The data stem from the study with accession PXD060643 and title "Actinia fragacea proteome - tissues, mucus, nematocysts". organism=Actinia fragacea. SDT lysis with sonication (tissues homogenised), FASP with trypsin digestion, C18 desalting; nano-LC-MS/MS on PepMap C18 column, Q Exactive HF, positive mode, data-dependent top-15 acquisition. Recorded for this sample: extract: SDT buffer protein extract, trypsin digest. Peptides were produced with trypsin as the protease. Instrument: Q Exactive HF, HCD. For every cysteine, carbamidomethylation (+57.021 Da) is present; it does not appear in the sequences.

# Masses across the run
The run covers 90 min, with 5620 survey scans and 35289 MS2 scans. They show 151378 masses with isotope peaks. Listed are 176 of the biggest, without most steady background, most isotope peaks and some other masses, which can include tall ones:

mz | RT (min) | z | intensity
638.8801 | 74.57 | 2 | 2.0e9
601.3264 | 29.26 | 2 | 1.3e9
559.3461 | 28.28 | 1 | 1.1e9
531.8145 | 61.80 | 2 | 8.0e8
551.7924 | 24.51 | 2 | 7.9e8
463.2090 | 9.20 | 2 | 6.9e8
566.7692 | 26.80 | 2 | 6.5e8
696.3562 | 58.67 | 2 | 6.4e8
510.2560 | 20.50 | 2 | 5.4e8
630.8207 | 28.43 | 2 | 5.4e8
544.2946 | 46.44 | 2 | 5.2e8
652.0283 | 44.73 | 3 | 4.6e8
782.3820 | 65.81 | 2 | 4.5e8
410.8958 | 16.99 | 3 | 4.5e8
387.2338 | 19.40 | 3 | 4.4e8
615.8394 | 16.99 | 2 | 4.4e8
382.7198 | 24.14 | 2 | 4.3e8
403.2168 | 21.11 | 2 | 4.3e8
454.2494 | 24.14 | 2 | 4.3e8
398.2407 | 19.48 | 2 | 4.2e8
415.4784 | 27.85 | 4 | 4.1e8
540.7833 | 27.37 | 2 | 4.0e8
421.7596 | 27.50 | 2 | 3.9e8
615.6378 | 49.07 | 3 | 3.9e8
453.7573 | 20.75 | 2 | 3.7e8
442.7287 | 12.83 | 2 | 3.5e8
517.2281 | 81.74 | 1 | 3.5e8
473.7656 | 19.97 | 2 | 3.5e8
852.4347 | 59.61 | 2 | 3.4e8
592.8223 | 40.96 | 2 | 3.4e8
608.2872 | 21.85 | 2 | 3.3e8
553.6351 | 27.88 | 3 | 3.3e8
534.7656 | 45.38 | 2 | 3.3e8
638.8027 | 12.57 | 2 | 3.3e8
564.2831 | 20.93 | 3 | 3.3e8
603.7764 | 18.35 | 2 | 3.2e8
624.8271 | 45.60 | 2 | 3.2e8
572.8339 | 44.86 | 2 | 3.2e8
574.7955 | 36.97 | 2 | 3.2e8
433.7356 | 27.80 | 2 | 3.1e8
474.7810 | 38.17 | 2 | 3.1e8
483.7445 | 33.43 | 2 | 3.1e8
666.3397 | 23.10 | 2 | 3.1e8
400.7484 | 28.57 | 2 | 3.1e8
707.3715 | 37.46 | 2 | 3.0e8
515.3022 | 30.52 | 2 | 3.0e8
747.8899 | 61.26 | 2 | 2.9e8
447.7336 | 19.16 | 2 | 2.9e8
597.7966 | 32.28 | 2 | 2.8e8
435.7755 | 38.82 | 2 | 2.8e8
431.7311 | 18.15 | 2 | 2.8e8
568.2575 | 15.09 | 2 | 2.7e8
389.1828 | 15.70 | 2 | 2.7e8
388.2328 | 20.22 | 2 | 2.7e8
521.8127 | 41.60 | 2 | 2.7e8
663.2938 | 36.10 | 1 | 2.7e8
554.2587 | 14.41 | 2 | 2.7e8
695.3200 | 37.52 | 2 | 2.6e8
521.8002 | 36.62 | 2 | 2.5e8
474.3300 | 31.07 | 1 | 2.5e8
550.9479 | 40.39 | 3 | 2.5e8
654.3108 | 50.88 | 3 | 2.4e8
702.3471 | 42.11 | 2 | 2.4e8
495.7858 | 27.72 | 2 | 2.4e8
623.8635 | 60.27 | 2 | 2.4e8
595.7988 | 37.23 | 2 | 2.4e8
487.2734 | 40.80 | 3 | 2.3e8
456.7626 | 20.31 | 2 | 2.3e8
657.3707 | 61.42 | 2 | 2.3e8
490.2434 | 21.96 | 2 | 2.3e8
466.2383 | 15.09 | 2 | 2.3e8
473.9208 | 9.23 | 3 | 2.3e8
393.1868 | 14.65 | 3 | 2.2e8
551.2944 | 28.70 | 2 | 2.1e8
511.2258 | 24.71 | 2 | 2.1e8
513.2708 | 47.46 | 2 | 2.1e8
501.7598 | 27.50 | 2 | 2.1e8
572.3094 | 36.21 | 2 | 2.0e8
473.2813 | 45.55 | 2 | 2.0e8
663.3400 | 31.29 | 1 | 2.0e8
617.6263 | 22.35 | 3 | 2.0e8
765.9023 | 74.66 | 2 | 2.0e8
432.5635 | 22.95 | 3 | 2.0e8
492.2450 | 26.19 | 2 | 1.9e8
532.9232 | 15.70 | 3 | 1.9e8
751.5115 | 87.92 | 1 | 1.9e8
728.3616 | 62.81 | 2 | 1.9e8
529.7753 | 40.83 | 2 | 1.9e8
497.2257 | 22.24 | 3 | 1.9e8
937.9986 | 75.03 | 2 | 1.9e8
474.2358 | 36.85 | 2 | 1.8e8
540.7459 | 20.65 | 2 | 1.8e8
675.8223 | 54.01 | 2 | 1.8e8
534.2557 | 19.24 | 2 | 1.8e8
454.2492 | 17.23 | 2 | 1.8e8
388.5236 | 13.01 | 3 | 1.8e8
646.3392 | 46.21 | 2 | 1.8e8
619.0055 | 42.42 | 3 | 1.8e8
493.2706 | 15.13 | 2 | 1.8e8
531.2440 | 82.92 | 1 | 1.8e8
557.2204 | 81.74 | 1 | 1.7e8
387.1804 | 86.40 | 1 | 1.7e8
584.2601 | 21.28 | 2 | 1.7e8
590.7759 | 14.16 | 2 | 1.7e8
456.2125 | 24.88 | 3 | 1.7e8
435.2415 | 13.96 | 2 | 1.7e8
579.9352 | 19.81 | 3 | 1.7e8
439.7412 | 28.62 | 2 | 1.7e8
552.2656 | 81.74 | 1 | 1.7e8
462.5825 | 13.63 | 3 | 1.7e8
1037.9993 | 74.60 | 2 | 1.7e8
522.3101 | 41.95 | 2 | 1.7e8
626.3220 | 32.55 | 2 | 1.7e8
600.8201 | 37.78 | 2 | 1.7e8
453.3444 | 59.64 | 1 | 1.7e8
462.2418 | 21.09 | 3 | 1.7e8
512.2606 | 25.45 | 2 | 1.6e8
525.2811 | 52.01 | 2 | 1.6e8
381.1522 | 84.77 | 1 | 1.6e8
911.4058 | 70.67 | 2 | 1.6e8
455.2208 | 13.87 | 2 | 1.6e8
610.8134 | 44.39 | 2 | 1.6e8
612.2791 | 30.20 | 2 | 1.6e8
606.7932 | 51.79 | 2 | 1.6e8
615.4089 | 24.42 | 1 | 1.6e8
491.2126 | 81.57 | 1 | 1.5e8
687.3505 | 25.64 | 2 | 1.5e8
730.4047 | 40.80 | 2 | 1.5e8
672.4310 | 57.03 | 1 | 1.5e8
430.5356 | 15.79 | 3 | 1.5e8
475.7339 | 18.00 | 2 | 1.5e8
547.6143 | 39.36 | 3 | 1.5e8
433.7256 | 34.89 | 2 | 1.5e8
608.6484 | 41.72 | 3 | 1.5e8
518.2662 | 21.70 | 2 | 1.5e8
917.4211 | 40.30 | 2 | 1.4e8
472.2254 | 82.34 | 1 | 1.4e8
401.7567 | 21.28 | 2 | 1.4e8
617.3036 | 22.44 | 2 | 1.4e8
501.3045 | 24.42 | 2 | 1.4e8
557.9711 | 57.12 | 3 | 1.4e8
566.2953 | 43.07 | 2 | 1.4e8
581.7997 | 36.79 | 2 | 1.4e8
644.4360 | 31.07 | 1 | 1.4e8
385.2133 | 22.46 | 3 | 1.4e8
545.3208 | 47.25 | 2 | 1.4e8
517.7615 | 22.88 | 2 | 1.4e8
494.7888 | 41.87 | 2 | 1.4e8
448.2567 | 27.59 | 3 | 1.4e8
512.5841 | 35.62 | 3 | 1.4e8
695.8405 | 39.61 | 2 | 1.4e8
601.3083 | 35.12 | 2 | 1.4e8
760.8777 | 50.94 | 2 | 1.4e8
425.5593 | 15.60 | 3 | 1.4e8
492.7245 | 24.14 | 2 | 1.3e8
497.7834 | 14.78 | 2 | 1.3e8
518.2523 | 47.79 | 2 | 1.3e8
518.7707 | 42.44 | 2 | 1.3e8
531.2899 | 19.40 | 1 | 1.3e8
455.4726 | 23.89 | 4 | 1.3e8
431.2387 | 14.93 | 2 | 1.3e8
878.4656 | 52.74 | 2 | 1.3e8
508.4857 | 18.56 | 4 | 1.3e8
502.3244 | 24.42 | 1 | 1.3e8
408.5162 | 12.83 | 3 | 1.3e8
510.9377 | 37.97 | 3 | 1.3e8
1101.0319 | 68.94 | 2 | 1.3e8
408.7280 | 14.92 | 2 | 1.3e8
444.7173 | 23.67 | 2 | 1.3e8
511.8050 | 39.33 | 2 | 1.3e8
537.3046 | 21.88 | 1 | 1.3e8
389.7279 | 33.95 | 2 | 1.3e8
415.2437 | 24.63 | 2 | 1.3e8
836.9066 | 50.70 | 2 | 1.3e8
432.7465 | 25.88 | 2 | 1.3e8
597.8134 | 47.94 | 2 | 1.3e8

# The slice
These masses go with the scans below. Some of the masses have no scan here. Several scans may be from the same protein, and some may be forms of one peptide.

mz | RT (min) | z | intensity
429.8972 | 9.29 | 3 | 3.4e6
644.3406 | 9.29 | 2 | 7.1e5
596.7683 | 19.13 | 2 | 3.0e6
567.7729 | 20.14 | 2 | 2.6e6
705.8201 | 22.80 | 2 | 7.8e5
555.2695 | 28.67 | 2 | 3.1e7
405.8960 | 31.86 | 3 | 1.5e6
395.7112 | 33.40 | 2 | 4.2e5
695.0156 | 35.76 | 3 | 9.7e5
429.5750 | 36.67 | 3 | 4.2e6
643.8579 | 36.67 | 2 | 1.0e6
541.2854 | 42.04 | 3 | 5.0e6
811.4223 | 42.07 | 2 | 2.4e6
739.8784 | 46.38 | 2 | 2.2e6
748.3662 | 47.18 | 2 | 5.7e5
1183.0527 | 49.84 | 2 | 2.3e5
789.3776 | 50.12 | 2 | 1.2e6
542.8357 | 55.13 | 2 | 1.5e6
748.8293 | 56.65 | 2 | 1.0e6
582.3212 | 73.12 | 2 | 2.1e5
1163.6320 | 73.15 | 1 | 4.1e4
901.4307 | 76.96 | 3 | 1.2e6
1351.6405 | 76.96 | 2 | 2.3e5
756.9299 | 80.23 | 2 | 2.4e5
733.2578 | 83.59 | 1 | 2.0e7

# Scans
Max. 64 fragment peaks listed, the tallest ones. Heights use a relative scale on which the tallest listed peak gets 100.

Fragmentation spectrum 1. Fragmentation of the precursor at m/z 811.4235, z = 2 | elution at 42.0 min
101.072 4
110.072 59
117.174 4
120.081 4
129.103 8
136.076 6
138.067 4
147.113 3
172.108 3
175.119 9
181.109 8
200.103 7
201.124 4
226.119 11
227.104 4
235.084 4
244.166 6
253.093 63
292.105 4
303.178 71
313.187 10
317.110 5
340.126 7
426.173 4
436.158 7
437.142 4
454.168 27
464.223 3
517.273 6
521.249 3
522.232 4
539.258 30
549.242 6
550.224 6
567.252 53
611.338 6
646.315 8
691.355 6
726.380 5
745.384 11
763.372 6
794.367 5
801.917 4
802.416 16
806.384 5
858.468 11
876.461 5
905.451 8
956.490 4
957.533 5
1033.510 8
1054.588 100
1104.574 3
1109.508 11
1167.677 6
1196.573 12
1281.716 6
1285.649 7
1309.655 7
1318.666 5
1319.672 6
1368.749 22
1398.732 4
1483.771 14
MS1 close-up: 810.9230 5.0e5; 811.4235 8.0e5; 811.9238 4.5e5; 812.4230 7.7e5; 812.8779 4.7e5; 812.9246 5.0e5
Assignments: a1 (101.072) | imm Y (136.076) | a2 (172.108) | y1 (175.119) | b2 (200.103) | b3 (313.187) | y5 (691.355) | precursor-H2O++ (802.416) | y6 (806.384) | y7 (905.451) | y8 (1033.510) | y9 (1196.573) | y10 (1309.655)
Proposed sequence: QALLYQVDCLKDR
Confidence: 0.90
From: Leucine-rich repeat flightless-interacting protein 2-like (LOC116294515, A0A6P8HS56, Actinia tenebrosa)

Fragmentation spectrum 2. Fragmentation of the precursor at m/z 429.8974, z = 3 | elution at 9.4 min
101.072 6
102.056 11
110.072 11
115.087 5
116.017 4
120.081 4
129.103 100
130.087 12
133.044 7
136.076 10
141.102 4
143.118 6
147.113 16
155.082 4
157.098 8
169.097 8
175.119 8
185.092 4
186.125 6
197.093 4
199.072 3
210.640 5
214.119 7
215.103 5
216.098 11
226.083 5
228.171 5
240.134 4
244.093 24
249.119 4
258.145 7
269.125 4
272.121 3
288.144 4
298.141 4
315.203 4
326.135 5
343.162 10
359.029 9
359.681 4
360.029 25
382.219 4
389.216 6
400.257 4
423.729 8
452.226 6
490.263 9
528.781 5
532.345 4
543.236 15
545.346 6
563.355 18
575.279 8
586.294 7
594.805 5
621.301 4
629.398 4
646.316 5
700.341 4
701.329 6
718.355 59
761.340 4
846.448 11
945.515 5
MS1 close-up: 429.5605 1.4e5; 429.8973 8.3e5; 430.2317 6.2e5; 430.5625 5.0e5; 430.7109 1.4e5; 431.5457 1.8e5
Assignments: imm Q (101.072) | imm E (102.056) | y1-H2O (129.103) | y1-NH3 (130.087) | y1 (147.113) | a2 (186.125) | b2-NH3 (197.093) | b2 (214.119) | y2-NH3 (258.145) | b3-NH3 (326.135) | b3 (343.162) | y6++ (359.681) | y3 (389.216) | y7++ (423.729) | y4 (490.263) | y9-H2O++ (528.781) | y10-NH3++ (586.294) | y10++ (594.805) | y5 (621.301) | y6-H2O (700.341) | y6-NH3 (701.329) | y6 (718.355) | y7 (846.448) | y8 (945.515)
Proposed sequence: VNEVKPMTNQK
Confidence: 0.99
From: Bleomycin hydrolase (LOC116295917, A0A6P8I4L2, Actinia tenebrosa)

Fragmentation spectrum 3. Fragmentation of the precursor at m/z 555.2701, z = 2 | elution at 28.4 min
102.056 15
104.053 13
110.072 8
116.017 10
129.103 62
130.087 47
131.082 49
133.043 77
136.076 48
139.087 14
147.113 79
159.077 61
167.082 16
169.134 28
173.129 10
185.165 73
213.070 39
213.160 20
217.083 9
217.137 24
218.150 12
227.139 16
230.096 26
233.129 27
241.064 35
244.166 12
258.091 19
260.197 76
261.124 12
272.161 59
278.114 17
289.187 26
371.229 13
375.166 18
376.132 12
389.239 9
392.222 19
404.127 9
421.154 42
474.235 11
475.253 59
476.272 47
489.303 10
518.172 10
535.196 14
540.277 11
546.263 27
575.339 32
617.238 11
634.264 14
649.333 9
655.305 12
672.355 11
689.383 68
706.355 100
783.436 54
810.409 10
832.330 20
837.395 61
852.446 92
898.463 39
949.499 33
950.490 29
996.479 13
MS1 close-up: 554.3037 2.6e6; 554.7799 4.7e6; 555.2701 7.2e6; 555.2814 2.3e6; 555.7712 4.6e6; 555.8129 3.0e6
Assignments: nothing assigned
Proposed sequence: no confident match

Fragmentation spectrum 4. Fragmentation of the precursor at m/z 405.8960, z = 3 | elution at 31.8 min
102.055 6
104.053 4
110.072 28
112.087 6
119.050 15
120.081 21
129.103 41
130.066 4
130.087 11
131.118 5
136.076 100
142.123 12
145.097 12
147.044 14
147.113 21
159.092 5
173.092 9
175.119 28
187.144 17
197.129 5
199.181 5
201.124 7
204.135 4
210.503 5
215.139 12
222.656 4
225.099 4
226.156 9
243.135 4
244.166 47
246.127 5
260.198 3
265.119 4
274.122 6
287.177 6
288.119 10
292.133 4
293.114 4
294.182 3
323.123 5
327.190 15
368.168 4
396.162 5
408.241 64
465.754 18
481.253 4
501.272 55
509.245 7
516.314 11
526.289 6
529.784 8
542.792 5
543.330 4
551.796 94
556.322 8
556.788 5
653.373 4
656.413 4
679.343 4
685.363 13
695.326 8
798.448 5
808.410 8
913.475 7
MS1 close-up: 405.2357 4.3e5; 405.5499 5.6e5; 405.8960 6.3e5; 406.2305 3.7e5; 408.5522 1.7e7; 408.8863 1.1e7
Assignments: imm E (102.055) | imm R-NH3 (112.087) | y1 (175.119) | a2 (187.144) | b2-H2O (197.129) | b2 (215.139) | y3++ (222.656) | y4++ (287.177) | internal TAD (288.119) | y6++ (408.241) | y7++ (465.754) | y8++ (501.272) | y9-H2O++ (542.792) | y9++ (551.796) | y4-NH3 (556.322) | y5-NH3 (685.363) | y6-NH3 (798.448) | y7-NH3 (913.475)
Proposed sequence: ITADLEELRR
Confidence: 0.99
From: Leucine-rich repeat flightless-interacting protein 2-like (LOC116294515, A0A6P8HS56, Actinia tenebrosa)

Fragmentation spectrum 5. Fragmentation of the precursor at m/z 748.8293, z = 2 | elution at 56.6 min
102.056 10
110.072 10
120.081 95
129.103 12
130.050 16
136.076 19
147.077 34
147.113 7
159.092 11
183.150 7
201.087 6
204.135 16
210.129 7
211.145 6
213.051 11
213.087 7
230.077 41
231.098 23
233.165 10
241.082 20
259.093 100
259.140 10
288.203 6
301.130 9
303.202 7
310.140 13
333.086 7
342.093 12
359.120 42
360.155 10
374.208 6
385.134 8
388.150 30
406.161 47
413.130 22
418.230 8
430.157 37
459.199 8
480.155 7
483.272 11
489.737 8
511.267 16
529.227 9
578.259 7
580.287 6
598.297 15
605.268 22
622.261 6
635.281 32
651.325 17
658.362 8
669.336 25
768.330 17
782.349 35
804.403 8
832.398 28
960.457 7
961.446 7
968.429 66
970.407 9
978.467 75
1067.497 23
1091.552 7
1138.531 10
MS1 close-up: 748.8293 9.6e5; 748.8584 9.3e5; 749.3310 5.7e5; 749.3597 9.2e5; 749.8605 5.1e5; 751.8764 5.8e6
Assignments: imm E (102.056) | imm F (120.081) | y1-H2O (129.103) | y1 (147.113) | imm W (159.092) | y2 (204.135) | b2-NH3 (213.051) | b2 (230.077) | y3 (303.202) | internal GCD (333.086) | b3-NH3 (342.093) | b3 (359.120) | b4-NH3 (413.130) | y4 (418.230) | b4 (430.157) | internal FGCD (480.155) | b5 (529.227) | y5 (578.259) | y6 (635.281) | y7 (782.349) | y8 (968.429) | y9 (1067.497) | y10 (1138.531)
Proposed sequence: DNEAVWFGCDVGK
Confidence: 0.99
From: Bleomycin hydrolase (LOC116295917, A0A6P8I4L2, Actinia tenebrosa)

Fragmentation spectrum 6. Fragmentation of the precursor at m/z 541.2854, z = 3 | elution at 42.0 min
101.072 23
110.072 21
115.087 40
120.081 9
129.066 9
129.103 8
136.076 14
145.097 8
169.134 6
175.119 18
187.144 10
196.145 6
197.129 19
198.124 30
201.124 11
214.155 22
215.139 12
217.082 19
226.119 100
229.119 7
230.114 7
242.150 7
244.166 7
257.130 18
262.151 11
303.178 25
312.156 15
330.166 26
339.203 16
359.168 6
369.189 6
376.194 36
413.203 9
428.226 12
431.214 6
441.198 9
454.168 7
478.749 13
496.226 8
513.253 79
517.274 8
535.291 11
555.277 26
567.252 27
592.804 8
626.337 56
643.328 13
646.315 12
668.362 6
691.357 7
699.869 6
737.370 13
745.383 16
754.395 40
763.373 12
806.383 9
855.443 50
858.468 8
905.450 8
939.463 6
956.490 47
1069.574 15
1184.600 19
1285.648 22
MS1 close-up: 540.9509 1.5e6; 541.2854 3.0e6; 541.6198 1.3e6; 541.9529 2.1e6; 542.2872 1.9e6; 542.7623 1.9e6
Same neutral mass as scan 1, at another charge and at about the same time. Recurring here: that scan's y1, y5, y6 and y7.
Assignments: a1 (101.072) | imm Y (136.076) | y1 (175.119) | precursor-H2O+++ (535.291) | y10-H2O++ (646.315) | y5 (691.357) | y6 (806.383) | y7 (905.450)
Proposed sequence: QALLYQVDCLKDR
Confidence: 0.75
Other candidates: LTDTMIALRTMAER 0.05
The evidence is split between these peptides.
From: Leucine-rich repeat flightless-interacting protein 2-like (LOC116294515, A0A6P8HS56, Actinia tenebrosa), if the peptide is right

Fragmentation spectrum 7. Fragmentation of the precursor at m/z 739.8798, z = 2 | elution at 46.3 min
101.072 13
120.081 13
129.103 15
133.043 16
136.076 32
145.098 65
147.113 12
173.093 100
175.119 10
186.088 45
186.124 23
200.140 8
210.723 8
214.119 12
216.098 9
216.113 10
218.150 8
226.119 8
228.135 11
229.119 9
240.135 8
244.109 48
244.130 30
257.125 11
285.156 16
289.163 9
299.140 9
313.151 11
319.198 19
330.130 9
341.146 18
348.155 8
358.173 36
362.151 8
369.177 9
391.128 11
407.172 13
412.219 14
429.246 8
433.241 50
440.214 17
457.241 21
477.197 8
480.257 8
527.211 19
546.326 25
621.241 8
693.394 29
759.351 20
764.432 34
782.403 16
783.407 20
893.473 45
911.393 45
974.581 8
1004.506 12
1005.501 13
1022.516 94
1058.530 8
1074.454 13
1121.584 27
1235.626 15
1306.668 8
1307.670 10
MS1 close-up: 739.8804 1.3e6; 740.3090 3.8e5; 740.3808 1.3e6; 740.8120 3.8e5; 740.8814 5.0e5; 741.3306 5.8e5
Assignments: imm F (120.081) | y1-H2O (129.103) | a2 (145.098) | y1 (147.113) | b2 (173.093) | internal AN (186.088) | internal NV-CO (186.124) | y2-H2O (200.140) | internal NV (214.119) | internal NT (216.098) | y2 (218.150) | b3-H2O (226.119) | internal IN (228.135) | internal VE (229.119) | b3 (244.130) | internal AAN (257.125) | internal ANV (285.156) | y3 (319.198) | internal EEA (330.130) | b4-NH3 (341.146) | internal EAF (348.155) | b4 (358.173) | a5 (429.246) | y4 (433.241) | b5-NH3 (440.214) | b5 (457.241) | internal EEAF (477.197) | y5 (546.326) | y6 (693.394) | y7 (764.432) | y8 (893.473) | y9-H2O (1004.506) | y9-H2O 13C (1005.501) | y9 (1022.516) | y10 (1121.584) | y11 (1235.626) | y12 (1306.668) | y12 13C (1307.670)
Proposed sequence: TAANVEEAFINTAK
Confidence: 0.99
From: Ras-related protein Rab-2 (LOC116298756, A0A6P8ID22, Actinia tenebrosa)

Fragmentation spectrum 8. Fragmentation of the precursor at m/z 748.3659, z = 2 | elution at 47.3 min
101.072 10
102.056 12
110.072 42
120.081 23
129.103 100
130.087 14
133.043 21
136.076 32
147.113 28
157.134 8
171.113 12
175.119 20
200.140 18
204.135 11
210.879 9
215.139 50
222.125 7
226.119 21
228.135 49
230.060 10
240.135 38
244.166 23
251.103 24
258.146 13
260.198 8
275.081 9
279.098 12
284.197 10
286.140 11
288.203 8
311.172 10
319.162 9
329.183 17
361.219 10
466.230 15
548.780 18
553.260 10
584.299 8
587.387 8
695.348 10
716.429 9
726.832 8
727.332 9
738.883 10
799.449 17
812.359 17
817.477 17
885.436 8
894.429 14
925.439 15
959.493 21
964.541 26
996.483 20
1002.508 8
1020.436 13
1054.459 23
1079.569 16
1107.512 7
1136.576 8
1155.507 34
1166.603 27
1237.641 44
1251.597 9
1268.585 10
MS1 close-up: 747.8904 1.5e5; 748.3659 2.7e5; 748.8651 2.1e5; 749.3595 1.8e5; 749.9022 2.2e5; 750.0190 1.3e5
Assignments: imm E (102.056) | imm C(cam) (133.043) | imm Y (136.076) | y1 (175.119) | a2 (200.140) | b2 (228.135) | y7 (894.429) | y8 (1054.459) | y9 (1155.507) | y10 (1268.585)
Proposed sequence: INITCANEYLER
Confidence: 0.90
From: Sodium-dependent multivitamin transporter-like (LOC116301489, A0A6P8IIC4, Actinia tenebrosa)
Apparently also in the isolation window: EKASDFTELIVSR [z=2] - b2 (258.146) | b3 (329.183) | y3 (361.219) | y5 (587.387) | y6 (716.429) | y7 (817.477) | y8 (964.541) | y9 (1079.569) | y10 (1166.603) | y11 (1237.641)

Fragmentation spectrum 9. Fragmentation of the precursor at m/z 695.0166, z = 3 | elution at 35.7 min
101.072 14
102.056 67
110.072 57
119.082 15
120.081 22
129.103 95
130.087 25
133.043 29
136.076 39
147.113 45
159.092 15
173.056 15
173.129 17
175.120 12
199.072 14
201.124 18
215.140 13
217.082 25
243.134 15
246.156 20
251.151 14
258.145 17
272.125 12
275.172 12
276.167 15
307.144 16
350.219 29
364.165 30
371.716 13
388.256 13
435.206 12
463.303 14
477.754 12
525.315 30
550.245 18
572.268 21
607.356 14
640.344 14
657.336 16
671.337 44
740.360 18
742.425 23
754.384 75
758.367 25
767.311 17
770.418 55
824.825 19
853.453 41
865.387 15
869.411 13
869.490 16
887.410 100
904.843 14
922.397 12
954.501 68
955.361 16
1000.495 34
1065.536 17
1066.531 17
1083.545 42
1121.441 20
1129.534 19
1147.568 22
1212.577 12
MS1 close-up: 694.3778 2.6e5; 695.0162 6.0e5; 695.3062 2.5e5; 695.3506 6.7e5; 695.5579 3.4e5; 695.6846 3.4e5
Assignments: imm Q (101.072) | imm E (102.056) | imm H (110.072) | y1-H2O (129.103) | y1-NH3 (130.087) | y1 (147.113) | internal TV-CO (173.129) | internal SE-H2O (199.072) | internal TV (201.124) | internal EL-CO (215.140) | internal SE (217.082) | internal EL (243.134) | internal HL (251.151) | y2-NH3 (258.145) | y2 (275.172) | y3 (388.256) | b8-H2O++ (435.206) | y8++ (477.754) | y4 (525.315) | b5 (572.268) | y5 (640.344) | b6 (671.337) | b7-H2O (740.360) | y6 (754.384) | b7 (758.367) | y7 (853.453) | b8 (887.410) | y8 (954.501) | b9 (1000.495) | y9-H2O (1065.536) | y9-H2O 13C (1066.531) | y9 (1083.545) | b10 (1129.534) | b11-H2O (1212.577)
Proposed sequence: KAQDEVSELQ(deam)TVNDHLQK
Confidence: 0.99
From: Leucine-rich repeat flightless-interacting protein 2-like (LOC116294515, A0A6P8HS56, Actinia tenebrosa)

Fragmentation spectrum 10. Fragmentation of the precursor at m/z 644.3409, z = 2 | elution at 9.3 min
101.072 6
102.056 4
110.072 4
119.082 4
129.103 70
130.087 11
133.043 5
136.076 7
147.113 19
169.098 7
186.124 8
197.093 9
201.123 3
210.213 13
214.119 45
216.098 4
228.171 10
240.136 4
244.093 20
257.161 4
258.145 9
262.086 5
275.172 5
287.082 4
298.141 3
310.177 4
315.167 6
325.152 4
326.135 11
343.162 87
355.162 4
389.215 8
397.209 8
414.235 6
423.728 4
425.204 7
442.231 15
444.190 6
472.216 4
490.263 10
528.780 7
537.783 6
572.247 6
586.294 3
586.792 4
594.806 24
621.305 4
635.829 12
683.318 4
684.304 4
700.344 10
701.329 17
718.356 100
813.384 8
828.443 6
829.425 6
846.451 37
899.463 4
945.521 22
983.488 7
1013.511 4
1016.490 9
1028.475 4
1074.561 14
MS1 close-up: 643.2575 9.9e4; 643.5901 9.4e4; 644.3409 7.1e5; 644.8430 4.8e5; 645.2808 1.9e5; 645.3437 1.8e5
The same neutral mass as scan 2, at another charge and at about the same time. The peaks in common include that scan's y3, y4, y5, y6, y7, y7++, y8 and y10++.
Assignments: imm Q (101.072) | imm E (102.056) | y1-H2O (129.103) | y1-NH3 (130.087) | y1 (147.113) | a2 (186.124) | b2-NH3 (197.093) | b2 (214.119) | internal TN (216.098) | internal VK (228.171) | internal NE (244.093) | y2-H2O (257.161) | y2-NH3 (258.145) | y2 (275.172) | a3 (315.167) | b3-H2O (325.152) | b3-NH3 (326.135) | b3 (343.162) | y3 (389.215) | a4 (414.235) | y7++ (423.728) | b4-NH3 (425.204) | b4 (442.231) | internal PMTN (444.190) | y4 (490.263) | y9-H2O++ (528.780) | y9++ (537.783) | internal PMTNQ (572.247) | y10-NH3++ (586.294) | y10-NH3++ 13C (586.792) | y10++ (594.806) | y5 (621.305) | precursor-NH3++ (635.829) | y6-H2O (700.344) | y6-NH3 (701.329) | y6 (718.356) | y7-H2O (828.443) | y7-NH3 (829.425) | y7 (846.451) | b8 (899.463) | y8 (945.521) | b9 (1013.511) | y9 (1074.561)
Proposed sequence: VNEVKPMTNQK
Confidence: 0.99
From: Bleomycin hydrolase (LOC116295917, A0A6P8I4L2, Actinia tenebrosa)

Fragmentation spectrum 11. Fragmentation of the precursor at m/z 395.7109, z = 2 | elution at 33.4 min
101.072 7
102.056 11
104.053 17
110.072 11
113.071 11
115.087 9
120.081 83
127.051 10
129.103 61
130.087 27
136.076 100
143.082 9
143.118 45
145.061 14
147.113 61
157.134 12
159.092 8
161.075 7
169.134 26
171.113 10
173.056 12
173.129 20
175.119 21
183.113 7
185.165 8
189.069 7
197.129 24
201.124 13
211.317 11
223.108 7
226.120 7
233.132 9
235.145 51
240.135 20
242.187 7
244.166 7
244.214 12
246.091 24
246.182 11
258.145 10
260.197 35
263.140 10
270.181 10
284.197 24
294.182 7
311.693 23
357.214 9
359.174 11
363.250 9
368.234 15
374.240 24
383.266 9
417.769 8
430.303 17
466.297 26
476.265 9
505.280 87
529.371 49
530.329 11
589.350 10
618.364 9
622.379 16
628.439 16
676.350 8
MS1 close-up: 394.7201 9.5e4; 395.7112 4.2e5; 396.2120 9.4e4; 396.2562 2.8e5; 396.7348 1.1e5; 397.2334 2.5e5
Assignments: imm M (104.053) | y1-H2O (129.103) | y1-NH3 (130.087) | a2 (145.061) | y1 (147.113) | b2 (173.056) | y2-H2O (242.187) | a3 (258.145) | y2 (260.197) | y3-NH3 (357.214) | internal IMN (359.174) | y3 (374.240) | y4 (505.280) | y5 (618.364)
Proposed sequence: DGIMNLK
Confidence: 0.99
From: Transcription initiation factor IIA subunit 1-like (LOC116301317, A0A6P8IHQ7, Actinia tenebrosa)

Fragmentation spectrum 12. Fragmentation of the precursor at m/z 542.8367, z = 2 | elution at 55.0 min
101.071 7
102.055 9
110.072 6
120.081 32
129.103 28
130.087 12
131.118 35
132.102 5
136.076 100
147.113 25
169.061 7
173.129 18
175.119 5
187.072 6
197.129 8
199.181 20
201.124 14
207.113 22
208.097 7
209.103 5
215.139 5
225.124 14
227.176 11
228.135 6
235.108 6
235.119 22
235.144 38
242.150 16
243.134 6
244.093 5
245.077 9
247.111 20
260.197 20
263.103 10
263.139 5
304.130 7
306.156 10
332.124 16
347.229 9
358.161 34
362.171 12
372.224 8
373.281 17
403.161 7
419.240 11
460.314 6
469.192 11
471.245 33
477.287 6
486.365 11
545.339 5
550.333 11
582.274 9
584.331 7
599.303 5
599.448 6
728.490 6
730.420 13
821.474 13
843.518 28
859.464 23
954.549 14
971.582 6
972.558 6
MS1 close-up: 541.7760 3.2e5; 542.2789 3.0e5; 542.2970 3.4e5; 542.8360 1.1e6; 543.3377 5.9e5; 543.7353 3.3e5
Assignments: imm Q (101.071) | imm E (102.055) | y1-H2O (129.103) | y1-NH3 (130.087) | y1 (147.113) | b2-NH3 (225.124) | b2 (242.150) | y2 (260.197) | internal DEL (358.161) | y3 (373.281) | b4-NH3 (469.192) | internal DELL (471.245) | y8-H2O++ (477.287) | y4 (486.365) | b5-NH3 (582.274) | b5 (599.303) | y5 (599.448) | y6 (728.490) | y7 (843.518) | y8-NH3 (954.549) | y8 (971.582)
Proposed sequence: LQDELLILK
Confidence: 0.99
From: Leucine-rich repeat flightless-interacting protein 2-like (LOC116294515, A0A6P8HS56, Actinia tenebrosa)

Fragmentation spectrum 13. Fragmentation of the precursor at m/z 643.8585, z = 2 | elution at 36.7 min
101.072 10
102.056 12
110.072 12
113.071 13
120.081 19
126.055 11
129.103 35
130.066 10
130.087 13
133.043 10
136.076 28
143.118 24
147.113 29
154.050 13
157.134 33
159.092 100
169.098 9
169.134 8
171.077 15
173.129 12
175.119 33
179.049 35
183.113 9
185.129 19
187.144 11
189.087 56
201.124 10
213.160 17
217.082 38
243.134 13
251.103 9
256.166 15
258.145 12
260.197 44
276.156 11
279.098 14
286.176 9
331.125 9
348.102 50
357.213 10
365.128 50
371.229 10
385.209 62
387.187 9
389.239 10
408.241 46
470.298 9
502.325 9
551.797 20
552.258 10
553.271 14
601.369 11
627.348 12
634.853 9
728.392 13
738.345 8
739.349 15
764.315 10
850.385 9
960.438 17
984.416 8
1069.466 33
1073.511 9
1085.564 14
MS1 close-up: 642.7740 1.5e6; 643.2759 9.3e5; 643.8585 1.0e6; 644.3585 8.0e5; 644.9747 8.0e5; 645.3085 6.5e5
Compared with scan 4, the neutral mass is about 71.04 Da heavier. Recurring here: scan 4's y1, y6++ and y9++. Moved by the same mass: that scan's b2 to 286.176 (b3 here).
Assignments: imm E (102.056) | a2 (157.134) | y1 (175.119) | b2 (185.129) | b3 (286.176) | b4 (357.213) | y6++ (408.241) | y9++ (551.797) | precursor-H2O++ (634.853) | y9-NH3 (1085.564)
Proposed sequence: AITADLEELRR
Confidence: 0.98
From: Leucine-rich repeat flightless-interacting protein 2-like (LOC116294515, A0A6P8HS56, Actinia tenebrosa)

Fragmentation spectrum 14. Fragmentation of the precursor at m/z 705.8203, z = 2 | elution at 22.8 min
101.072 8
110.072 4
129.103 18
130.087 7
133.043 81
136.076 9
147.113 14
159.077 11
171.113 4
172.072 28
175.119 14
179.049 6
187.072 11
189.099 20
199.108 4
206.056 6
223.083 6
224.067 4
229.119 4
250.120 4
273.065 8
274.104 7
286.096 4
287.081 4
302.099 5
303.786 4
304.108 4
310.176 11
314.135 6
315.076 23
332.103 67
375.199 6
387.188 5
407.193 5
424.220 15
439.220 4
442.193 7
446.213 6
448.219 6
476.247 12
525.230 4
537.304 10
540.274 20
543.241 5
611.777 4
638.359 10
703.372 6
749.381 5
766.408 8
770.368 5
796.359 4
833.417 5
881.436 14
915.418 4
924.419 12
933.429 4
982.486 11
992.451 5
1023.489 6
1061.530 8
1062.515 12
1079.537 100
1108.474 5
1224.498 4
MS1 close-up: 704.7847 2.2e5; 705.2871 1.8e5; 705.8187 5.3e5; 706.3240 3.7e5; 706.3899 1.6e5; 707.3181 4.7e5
Assignments: imm Q (101.072) | y1-H2O (129.103) | y1-NH3 (130.087) | imm C(cam) (133.043) | imm Y (136.076) | y1 (147.113) | internal PT-CO (171.113) | b2 (172.072) | internal PT (199.108) | a3 (304.108) | y2 (310.176) | internal PTD (314.135) | b3-NH3 (315.076) | b3 (332.103) | y6-NH3++ (375.199) | y3-NH3 (407.193) | y3 (424.220) | internal PTDQ (442.193) | y4 (537.304) | y9++ (540.274) | internal PTDQT (543.241) | y10-NH3++ (611.777) | y6-NH3 (749.381) | y6 (766.408) | y7 (881.436) | y8 (982.486) | y9-H2O (1061.530) | y9-NH3 (1062.515) | y9 (1079.537)
Proposed sequence: NGCPTDQTLNYK
Confidence: 0.99
From: ZP domain-containing protein-like (LOC116286478, A0A6P8H0E9, Actinia tenebrosa)

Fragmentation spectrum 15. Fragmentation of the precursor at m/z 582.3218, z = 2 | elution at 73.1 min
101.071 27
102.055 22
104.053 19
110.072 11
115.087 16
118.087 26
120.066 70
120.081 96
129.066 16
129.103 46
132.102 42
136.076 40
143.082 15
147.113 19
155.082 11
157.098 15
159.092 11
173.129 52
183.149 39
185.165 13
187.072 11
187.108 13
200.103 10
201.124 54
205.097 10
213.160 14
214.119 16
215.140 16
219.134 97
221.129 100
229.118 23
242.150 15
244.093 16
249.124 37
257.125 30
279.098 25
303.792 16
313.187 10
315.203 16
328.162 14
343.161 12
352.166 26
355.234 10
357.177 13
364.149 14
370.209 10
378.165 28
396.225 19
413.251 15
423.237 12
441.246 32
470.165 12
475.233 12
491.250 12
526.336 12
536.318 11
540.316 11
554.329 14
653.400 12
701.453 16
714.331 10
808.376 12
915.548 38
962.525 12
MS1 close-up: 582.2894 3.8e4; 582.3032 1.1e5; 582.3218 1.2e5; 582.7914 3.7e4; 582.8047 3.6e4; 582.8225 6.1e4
Assignments: a2 (101.071) | y1-H2O (102.055) | y1 (120.066) | b2 (129.066) | imm Y (136.076) | b3 (200.103) | y2-H2O (215.140) | internal GAL (242.150) | b4 (257.125) | internal AGAL (313.187) | b5 (328.162) | internal GALL (355.234) | internal VYD (378.165) | a6 (413.251) | b6-H2O (423.237) | b6 (441.246) | internal LVYD (491.250) | a7 (526.336) | b7-H2O (536.318) | b7 (554.329) | b8 (653.400)
Proposed sequence: GAAGALLVYDIT
Confidence: 0.99
From: Ras-related protein Rab-2 (LOC116298756, A0A6P8ID22, Actinia tenebrosa)

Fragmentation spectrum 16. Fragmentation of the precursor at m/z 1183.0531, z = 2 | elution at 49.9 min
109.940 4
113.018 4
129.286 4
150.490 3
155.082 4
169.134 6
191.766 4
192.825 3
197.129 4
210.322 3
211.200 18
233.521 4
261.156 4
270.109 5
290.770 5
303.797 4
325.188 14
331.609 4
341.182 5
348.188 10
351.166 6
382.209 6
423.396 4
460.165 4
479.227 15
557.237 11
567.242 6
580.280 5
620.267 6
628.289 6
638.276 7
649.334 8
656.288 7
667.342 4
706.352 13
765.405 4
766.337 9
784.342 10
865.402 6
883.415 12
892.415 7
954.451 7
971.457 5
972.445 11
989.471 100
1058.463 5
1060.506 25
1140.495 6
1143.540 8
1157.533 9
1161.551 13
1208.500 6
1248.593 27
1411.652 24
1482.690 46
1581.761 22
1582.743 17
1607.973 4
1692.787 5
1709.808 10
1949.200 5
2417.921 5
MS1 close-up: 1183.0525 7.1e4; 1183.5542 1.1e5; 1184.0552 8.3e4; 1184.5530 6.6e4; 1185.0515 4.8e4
Assignments: internal GP (155.082) | internal PV-CO (169.134) | internal PV (197.129) | y2 (261.156) | b3-H2O (270.109) | internal PVQ (325.188) | y3 (348.188) | internal GPVQ (382.209) | b5 (460.165) | y4 (479.227) | a7 (628.289) | b7-H2O (638.276) | y6 (649.334) | b7 (656.288) | y7 (706.352) | b8-H2O (766.337) | b8 (784.342) | b9-H2O (865.402) | b9 (883.415) | y9 (892.415) | b10 (954.451) | y10-H2O (971.457) | y10-NH3 (972.445) | y10 (989.471) | y11 (1060.506) | y12-H2O (1143.540) | y12 (1161.551) | y13 (1248.593) | y14 (1411.652) | y15 (1482.690) | y16 (1581.761) | y17-NH3 (1692.787) | y17 (1709.808)
Proposed sequence: ASEDGPVQVAYSTAPGEGGIMSNK
Confidence: 0.99
From: Translocon-associated protein subunit beta (LOC116306644, A0A6P8IZF9, Actinia tenebrosa)

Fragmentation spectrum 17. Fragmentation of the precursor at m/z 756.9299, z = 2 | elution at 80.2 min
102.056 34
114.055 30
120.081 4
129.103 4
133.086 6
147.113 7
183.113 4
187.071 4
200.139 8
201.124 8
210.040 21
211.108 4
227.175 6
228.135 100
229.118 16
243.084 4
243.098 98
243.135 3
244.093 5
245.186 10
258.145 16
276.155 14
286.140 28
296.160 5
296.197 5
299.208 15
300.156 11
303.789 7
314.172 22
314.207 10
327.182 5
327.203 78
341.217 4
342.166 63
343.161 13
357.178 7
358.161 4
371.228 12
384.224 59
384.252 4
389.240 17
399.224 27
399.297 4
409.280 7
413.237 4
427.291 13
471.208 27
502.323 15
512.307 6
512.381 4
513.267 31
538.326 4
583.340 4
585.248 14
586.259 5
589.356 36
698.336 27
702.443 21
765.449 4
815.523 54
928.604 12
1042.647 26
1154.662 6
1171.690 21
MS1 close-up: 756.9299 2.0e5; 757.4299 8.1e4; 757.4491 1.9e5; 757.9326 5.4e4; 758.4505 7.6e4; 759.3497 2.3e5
Assignments: imm E (102.056) | b1 (114.055) | y1-H2O (129.103) | y1 (147.113) | internal LS-H2O (183.113) | internal NI-CO (200.139) | internal LS (201.124) | internal EV-H2O (211.108) | internal II (227.175) | internal NI (228.135) | internal EV (229.118) | b2 (243.098) | internal IE (243.135) | internal EN (244.093) | y2-H2O (258.145) | y2 (276.155) | internal ILS-H2O (296.197) | a3 (314.172) | internal ILS (314.207) | internal NII (341.217) | b3 (342.166) | internal VEN (343.161) | internal ENI (357.178) | internal EVE (358.161) | y3-H2O (371.228) | y3 (389.240) | internal IILS (427.291) | b4 (471.208) | y4 (502.323) | b5 (585.248) | y5 (589.356) | b6 (698.336) | y6 (702.443) | y7 (815.523) | y8 (928.604) | y9 (1042.647) | y10-NH3 (1154.662) | y10 (1171.690)
Proposed sequence: (ac)-AEVENIILSLIEK
Confidence: 0.99
From: Abl interactor 2-like (LOC116302958, A0A6P8IN58, Actinia tenebrosa)

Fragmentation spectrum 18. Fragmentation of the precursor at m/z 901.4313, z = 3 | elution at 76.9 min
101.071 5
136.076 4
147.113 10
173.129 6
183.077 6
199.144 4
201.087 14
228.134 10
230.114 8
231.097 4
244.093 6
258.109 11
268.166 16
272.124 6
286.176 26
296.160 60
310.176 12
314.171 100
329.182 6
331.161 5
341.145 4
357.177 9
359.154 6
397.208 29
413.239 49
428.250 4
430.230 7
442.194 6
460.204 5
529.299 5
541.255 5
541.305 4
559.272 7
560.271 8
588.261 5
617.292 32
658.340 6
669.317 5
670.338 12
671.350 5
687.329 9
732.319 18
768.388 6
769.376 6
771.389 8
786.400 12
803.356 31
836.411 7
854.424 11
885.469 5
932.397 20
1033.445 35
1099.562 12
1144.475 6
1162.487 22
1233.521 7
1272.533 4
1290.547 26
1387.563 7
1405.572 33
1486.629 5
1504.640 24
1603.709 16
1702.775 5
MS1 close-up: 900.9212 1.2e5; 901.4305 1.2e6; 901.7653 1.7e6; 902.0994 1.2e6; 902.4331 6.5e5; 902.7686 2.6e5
Assignments: imm Q (101.071) | imm Y (136.076) | y1 (147.113) | b2-H2O (183.077) | internal VV (199.144) | b2 (201.087) | internal VQ (228.134) | internal TQ (230.114) | internal ET (231.097) | internal DGA (244.093) | internal QE (258.109) | y4-NH3++ (272.124) | a3 (286.176) | b3-H2O (296.160) | y2 (310.176) | b3 (314.171) | internal TQV (329.182) | internal TTQ (331.161) | internal QET-H2O (341.145) | internal VQE (357.177) | internal QET (359.154) | y3 (397.208) | b4 (413.239) | internal SIVQ (428.250) | internal TTQV (430.230) | internal QETT (460.204) | y4 (560.271) | y5 (617.292) | b6 (670.338) | y6 (732.319) | b7 (771.389) | y7 (803.356) | b8-H2O (854.424) | y8 (932.397) | y9 (1033.445) | b10 (1099.562) | y10-H2O (1144.475) | y10 (1162.487) | y11 (1233.521) | y12-H2O (1272.533) | y12 (1290.547) | y13-H2O (1387.563) | y13 (1405.572) | y14-H2O (1486.629) | y14 (1504.640) | y15 (1603.709) | y16 (1702.775)
Proposed sequence: (ac)-ASIVQETTQVVVDGAETEADGYSYK
Confidence: 0.99
From: Uncharacterized protein LOC116306425 isoform X1 (LOC116306425, A0A6P8IYU9, Actinia tenebrosa)

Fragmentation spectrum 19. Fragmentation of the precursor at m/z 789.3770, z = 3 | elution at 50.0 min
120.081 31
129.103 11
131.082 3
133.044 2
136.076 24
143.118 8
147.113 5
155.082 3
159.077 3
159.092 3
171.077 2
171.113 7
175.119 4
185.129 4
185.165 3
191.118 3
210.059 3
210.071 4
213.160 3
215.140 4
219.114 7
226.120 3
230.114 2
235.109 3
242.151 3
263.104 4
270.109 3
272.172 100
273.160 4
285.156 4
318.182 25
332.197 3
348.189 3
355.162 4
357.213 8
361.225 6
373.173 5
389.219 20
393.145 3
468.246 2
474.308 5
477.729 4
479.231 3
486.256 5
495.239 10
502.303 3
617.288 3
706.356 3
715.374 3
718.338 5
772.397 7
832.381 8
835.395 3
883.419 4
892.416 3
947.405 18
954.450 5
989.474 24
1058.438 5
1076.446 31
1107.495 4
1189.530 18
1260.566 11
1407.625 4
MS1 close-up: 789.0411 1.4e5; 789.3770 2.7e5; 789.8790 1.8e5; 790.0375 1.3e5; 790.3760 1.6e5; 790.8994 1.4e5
Assignments: y1-H2O (129.103) | y2++ (131.082) | imm Y (136.076) | y1 (147.113) | b2 (159.077) | b3-H2O (270.109) | y3 (348.189) | y4 (479.231) | y10++ (495.239) | y7 (706.356) | y8 (835.395) | b9 (883.419) | y9 (892.416) | b10 (954.450) | y10 (989.474)
Proposed sequence: ASEDGPVQVAYSTAPGEGGIMSNK via the M+1 peak
Confidence: 0.90
From: Translocon-associated protein subunit beta (LOC116306644, A0A6P8IZF9, Actinia tenebrosa)

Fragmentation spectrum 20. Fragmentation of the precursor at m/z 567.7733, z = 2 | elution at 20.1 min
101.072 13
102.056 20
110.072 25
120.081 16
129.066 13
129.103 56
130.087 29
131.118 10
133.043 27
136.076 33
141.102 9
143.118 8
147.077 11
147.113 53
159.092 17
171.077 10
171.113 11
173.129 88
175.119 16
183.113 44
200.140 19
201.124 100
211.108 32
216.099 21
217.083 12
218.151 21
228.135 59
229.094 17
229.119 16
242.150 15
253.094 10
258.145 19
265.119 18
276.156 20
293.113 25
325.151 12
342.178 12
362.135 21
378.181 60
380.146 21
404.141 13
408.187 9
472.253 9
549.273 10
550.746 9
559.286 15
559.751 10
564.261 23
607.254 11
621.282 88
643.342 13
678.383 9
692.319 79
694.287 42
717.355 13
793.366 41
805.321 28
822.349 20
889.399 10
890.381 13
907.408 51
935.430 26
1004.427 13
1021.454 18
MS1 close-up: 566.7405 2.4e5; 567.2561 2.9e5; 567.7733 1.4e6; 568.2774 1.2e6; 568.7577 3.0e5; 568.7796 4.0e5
Assignments: internal AG-CO (101.072) | internal AG (129.066) | y1-H2O (129.103) | y1-NH3 (130.087) | imm C(cam) (133.043) | y1 (147.113) | imm W (159.092) | a2 (200.140) | y2-NH3 (201.124) | b2-NH3 (211.108) | internal NT (216.099) | y2 (218.151) | b2 (228.135) | internal NN (229.094) | b3-NH3 (325.151) | b3 (342.178) | y3 (378.181) | internal GWC (404.141) | y4 (564.261) | y5 (621.282) | y6 (692.319) | y7 (793.366) | y8-H2O (889.399) | y8-NH3 (890.381) | y8 (907.408) | y9-NH3 (1004.427) | y9 (1021.454)
Proposed sequence: LNNTAGWCAK
Confidence: 0.99
From: Uncharacterized protein LOC116306425 isoform X1 (LOC116306425, A0A6P8IYU9, Actinia tenebrosa)
Apparently also in the isolation window: SLLQSSEDEK [z=2] - y2 (276.156) | y5 (607.254) | y6 (694.287) | y7 (822.349) | y8 (935.430)

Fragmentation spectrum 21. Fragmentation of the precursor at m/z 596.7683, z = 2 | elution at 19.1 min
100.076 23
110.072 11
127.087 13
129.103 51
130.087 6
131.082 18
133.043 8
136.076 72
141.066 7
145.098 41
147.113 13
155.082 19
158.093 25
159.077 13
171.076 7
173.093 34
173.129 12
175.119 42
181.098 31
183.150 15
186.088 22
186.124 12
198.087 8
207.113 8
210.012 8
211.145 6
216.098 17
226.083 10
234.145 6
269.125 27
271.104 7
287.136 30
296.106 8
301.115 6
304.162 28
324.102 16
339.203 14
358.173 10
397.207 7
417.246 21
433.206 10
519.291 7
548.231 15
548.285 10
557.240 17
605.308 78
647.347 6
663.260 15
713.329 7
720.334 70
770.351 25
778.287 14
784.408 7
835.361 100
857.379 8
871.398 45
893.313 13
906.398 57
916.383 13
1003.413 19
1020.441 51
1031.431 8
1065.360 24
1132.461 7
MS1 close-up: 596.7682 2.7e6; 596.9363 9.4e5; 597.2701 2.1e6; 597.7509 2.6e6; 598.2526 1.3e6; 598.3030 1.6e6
Assignments: a2 (145.098) | b2-H2O (155.082) | y1-NH3 (158.093) | b2 (173.093) | y1 (175.119) | internal NA (186.088) | internal TN-H2O (198.087) | internal TN (216.098) | b3-H2O (269.125) | b3 (287.136) | internal NAD (301.115) | y2 (304.162) | b4 (358.173) | y3 (417.246) | y4 (548.285) | y5 (605.308) | y6 (720.334) | y7 (835.361) | y8 (906.398) | y9-NH3 (1003.413) | y9 (1020.441)
Proposed sequence: ATNADDGMIER
Confidence: 0.99
From: Uncharacterized protein LOC116306425 isoform X1 (LOC116306425, A0A6P8IYU9, Actinia tenebrosa)

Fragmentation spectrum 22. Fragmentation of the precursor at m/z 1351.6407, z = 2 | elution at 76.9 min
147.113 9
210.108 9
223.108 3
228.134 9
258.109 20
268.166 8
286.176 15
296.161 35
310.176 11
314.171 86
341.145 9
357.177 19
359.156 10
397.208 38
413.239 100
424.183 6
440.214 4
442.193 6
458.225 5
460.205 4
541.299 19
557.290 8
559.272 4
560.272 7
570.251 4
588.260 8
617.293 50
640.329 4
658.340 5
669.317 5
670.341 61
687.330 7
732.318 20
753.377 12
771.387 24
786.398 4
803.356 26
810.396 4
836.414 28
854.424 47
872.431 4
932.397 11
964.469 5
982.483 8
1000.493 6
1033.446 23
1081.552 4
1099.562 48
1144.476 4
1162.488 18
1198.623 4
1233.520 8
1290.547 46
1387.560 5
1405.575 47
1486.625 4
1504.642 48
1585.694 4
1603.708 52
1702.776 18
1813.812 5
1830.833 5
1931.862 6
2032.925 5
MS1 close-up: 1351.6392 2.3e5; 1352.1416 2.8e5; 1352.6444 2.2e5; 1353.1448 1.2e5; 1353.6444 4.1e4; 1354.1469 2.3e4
The same neutral mass as scan 18, at another charge and at about the same time. Shared peaks include scan 18's y9, y10, y11, y12, y13, y14, y15 and y16.
Assignments: y1 (147.113) | internal VQ (228.134) | internal QE (258.109) | a3 (286.176) | b3-H2O (296.161) | y2 (310.176) | b3 (314.171) | internal QET-H2O (341.145) | internal VQE (357.177) | internal QET (359.156) | y3 (397.208) | b4 (413.239) | internal VQET (458.225) | internal QETT (460.205) | b5 (541.299) | y4 (560.272) | y5 (617.293) | b6 (670.341) | y6 (732.318) | b7-H2O (753.377) | b7 (771.387) | y7 (803.356) | b8-H2O (854.424) | b8 (872.431) | y8 (932.397) | b9-H2O (982.483) | b9 (1000.493) | y9 (1033.446) | b10-H2O (1081.552) | b10 (1099.562) | y10-H2O (1144.476) | y10 (1162.488) | b11 (1198.623) | y11 (1233.520) | y12 (1290.547) | y13-H2O (1387.560) | y13 (1405.575) | y14-H2O (1486.625) | y14 (1504.642) | y15-H2O (1585.694) | y15 (1603.708) | y16 (1702.776) | y17-NH3 (1813.812) | y17 (1830.833) | y19 (2032.925)
Proposed sequence: (ac)-ASIVQETTQVVVDGAETEADGYSYK
Confidence: 0.99
From: Uncharacterized protein LOC116306425 isoform X1 (LOC116306425, A0A6P8IYU9, Actinia tenebrosa)

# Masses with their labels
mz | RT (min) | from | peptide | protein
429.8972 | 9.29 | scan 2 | VNEVKPMTNQK | Bleomycin hydrolase (A0A6P8I4L2)
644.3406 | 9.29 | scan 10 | VNEVKPMTNQK | Bleomycin hydrolase (A0A6P8I4L2)
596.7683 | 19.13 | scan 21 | ATNADDGMIER | Uncharacterized protein LOC116306425 isoform X1 (A0A6P8IYU9)
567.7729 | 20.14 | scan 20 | LNNTAGWCAK | Uncharacterized protein LOC116306425 isoform X1 (A0A6P8IYU9)
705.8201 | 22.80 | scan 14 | NGCPTDQTLNYK | ZP domain-containing protein-like (A0A6P8H0E9)
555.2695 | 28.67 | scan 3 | no label | -
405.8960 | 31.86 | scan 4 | ITADLEELRR | Leucine-rich repeat flightless-interacting protein 2-like (A0A6P8HS56)
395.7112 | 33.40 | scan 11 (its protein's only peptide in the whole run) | DGIMNLK | Transcription initiation factor IIA subunit 1-like (A0A6P8IHQ7) (rests on one peptide)
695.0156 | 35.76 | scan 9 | KAQDEVSELQ(deam)TVNDHLQK | Leucine-rich repeat flightless-interacting protein 2-like (A0A6P8HS56)
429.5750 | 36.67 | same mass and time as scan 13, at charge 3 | AITADLEELRR | Leucine-rich repeat flightless-interacting protein 2-like (A0A6P8HS56)
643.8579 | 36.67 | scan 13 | AITADLEELRR | Leucine-rich repeat flightless-interacting protein 2-like (A0A6P8HS56)
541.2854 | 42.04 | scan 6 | QALLYQVDCLKDR (uncertain) | Leucine-rich repeat flightless-interacting protein 2-like (A0A6P8HS56), if the peptide is right
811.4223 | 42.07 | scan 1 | QALLYQVDCLKDR | Leucine-rich repeat flightless-interacting protein 2-like (A0A6P8HS56)
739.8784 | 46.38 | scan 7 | TAANVEEAFINTAK | Ras-related protein Rab-2 (A0A6P8ID22)
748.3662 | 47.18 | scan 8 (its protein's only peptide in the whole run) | INITCANEYLER | Sodium-dependent multivitamin transporter-like (A0A6P8IIC4) (rests on one peptide)
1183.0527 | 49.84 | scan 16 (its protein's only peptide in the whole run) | ASEDGPVQVAYSTAPGEGGIMSNK | Translocon-associated protein subunit beta (A0A6P8IZF9) (rests on one peptide)
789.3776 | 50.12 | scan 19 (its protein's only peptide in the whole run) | ASEDGPVQVAYSTAPGEGGIMSNK via the M+1 peak | Translocon-associated protein subunit beta (A0A6P8IZF9) (rests on one peptide)
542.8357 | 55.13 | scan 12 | LQDELLILK | Leucine-rich repeat flightless-interacting protein 2-like (A0A6P8HS56)
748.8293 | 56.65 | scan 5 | DNEAVWFGCDVGK | Bleomycin hydrolase (A0A6P8I4L2)
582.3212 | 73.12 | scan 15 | GAAGALLVYDIT | Ras-related protein Rab-2 (A0A6P8ID22)
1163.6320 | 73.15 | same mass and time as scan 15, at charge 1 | GAAGALLVYDIT | Ras-related protein Rab-2 (A0A6P8ID22)
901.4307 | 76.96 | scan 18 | (ac)-ASIVQETTQVVVDGAETEADGYSYK | Uncharacterized protein LOC116306425 isoform X1 (A0A6P8IYU9)
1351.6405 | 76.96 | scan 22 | (ac)-ASIVQETTQVVVDGAETEADGYSYK | Uncharacterized protein LOC116306425 isoform X1 (A0A6P8IYU9)
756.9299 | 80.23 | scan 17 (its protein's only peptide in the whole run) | (ac)-AEVENIILSLIEK | Abl interactor 2-like (A0A6P8IN58) (rests on one peptide)
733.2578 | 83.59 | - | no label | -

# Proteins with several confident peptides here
- Scans 1, 4, 9, 12 and 13: 5 peptides of Leucine-rich repeat flightless-interacting protein 2-like (LOC116294515, A0A6P8HS56, Actinia tenebrosa). These scans cover residues 134-146, 266-274, 282-292 and 356-373 of its 386 residues. Scan 6 may belong here too.
- Scans 2, 5 and 10: 2 peptides of Bleomycin hydrolase (LOC116295917, A0A6P8I4L2, Actinia tenebrosa). These scans cover residues 63-73 and 321-333 of its 488 residues.
- Scans 7 and 15: 2 peptides of Ras-related protein Rab-2 (LOC116298756, A0A6P8ID22, Actinia tenebrosa). These scans cover residues 78-89 and 152-165 of its 212 residues.
- Scans 18, 20, 21 and 22: 3 peptides of Uncharacterized protein LOC116306425 isoform X1 (LOC116306425, A0A6P8IYU9, Actinia tenebrosa). These scans cover residues 2-26, 389-399 and 453-462 of its 1278 residues.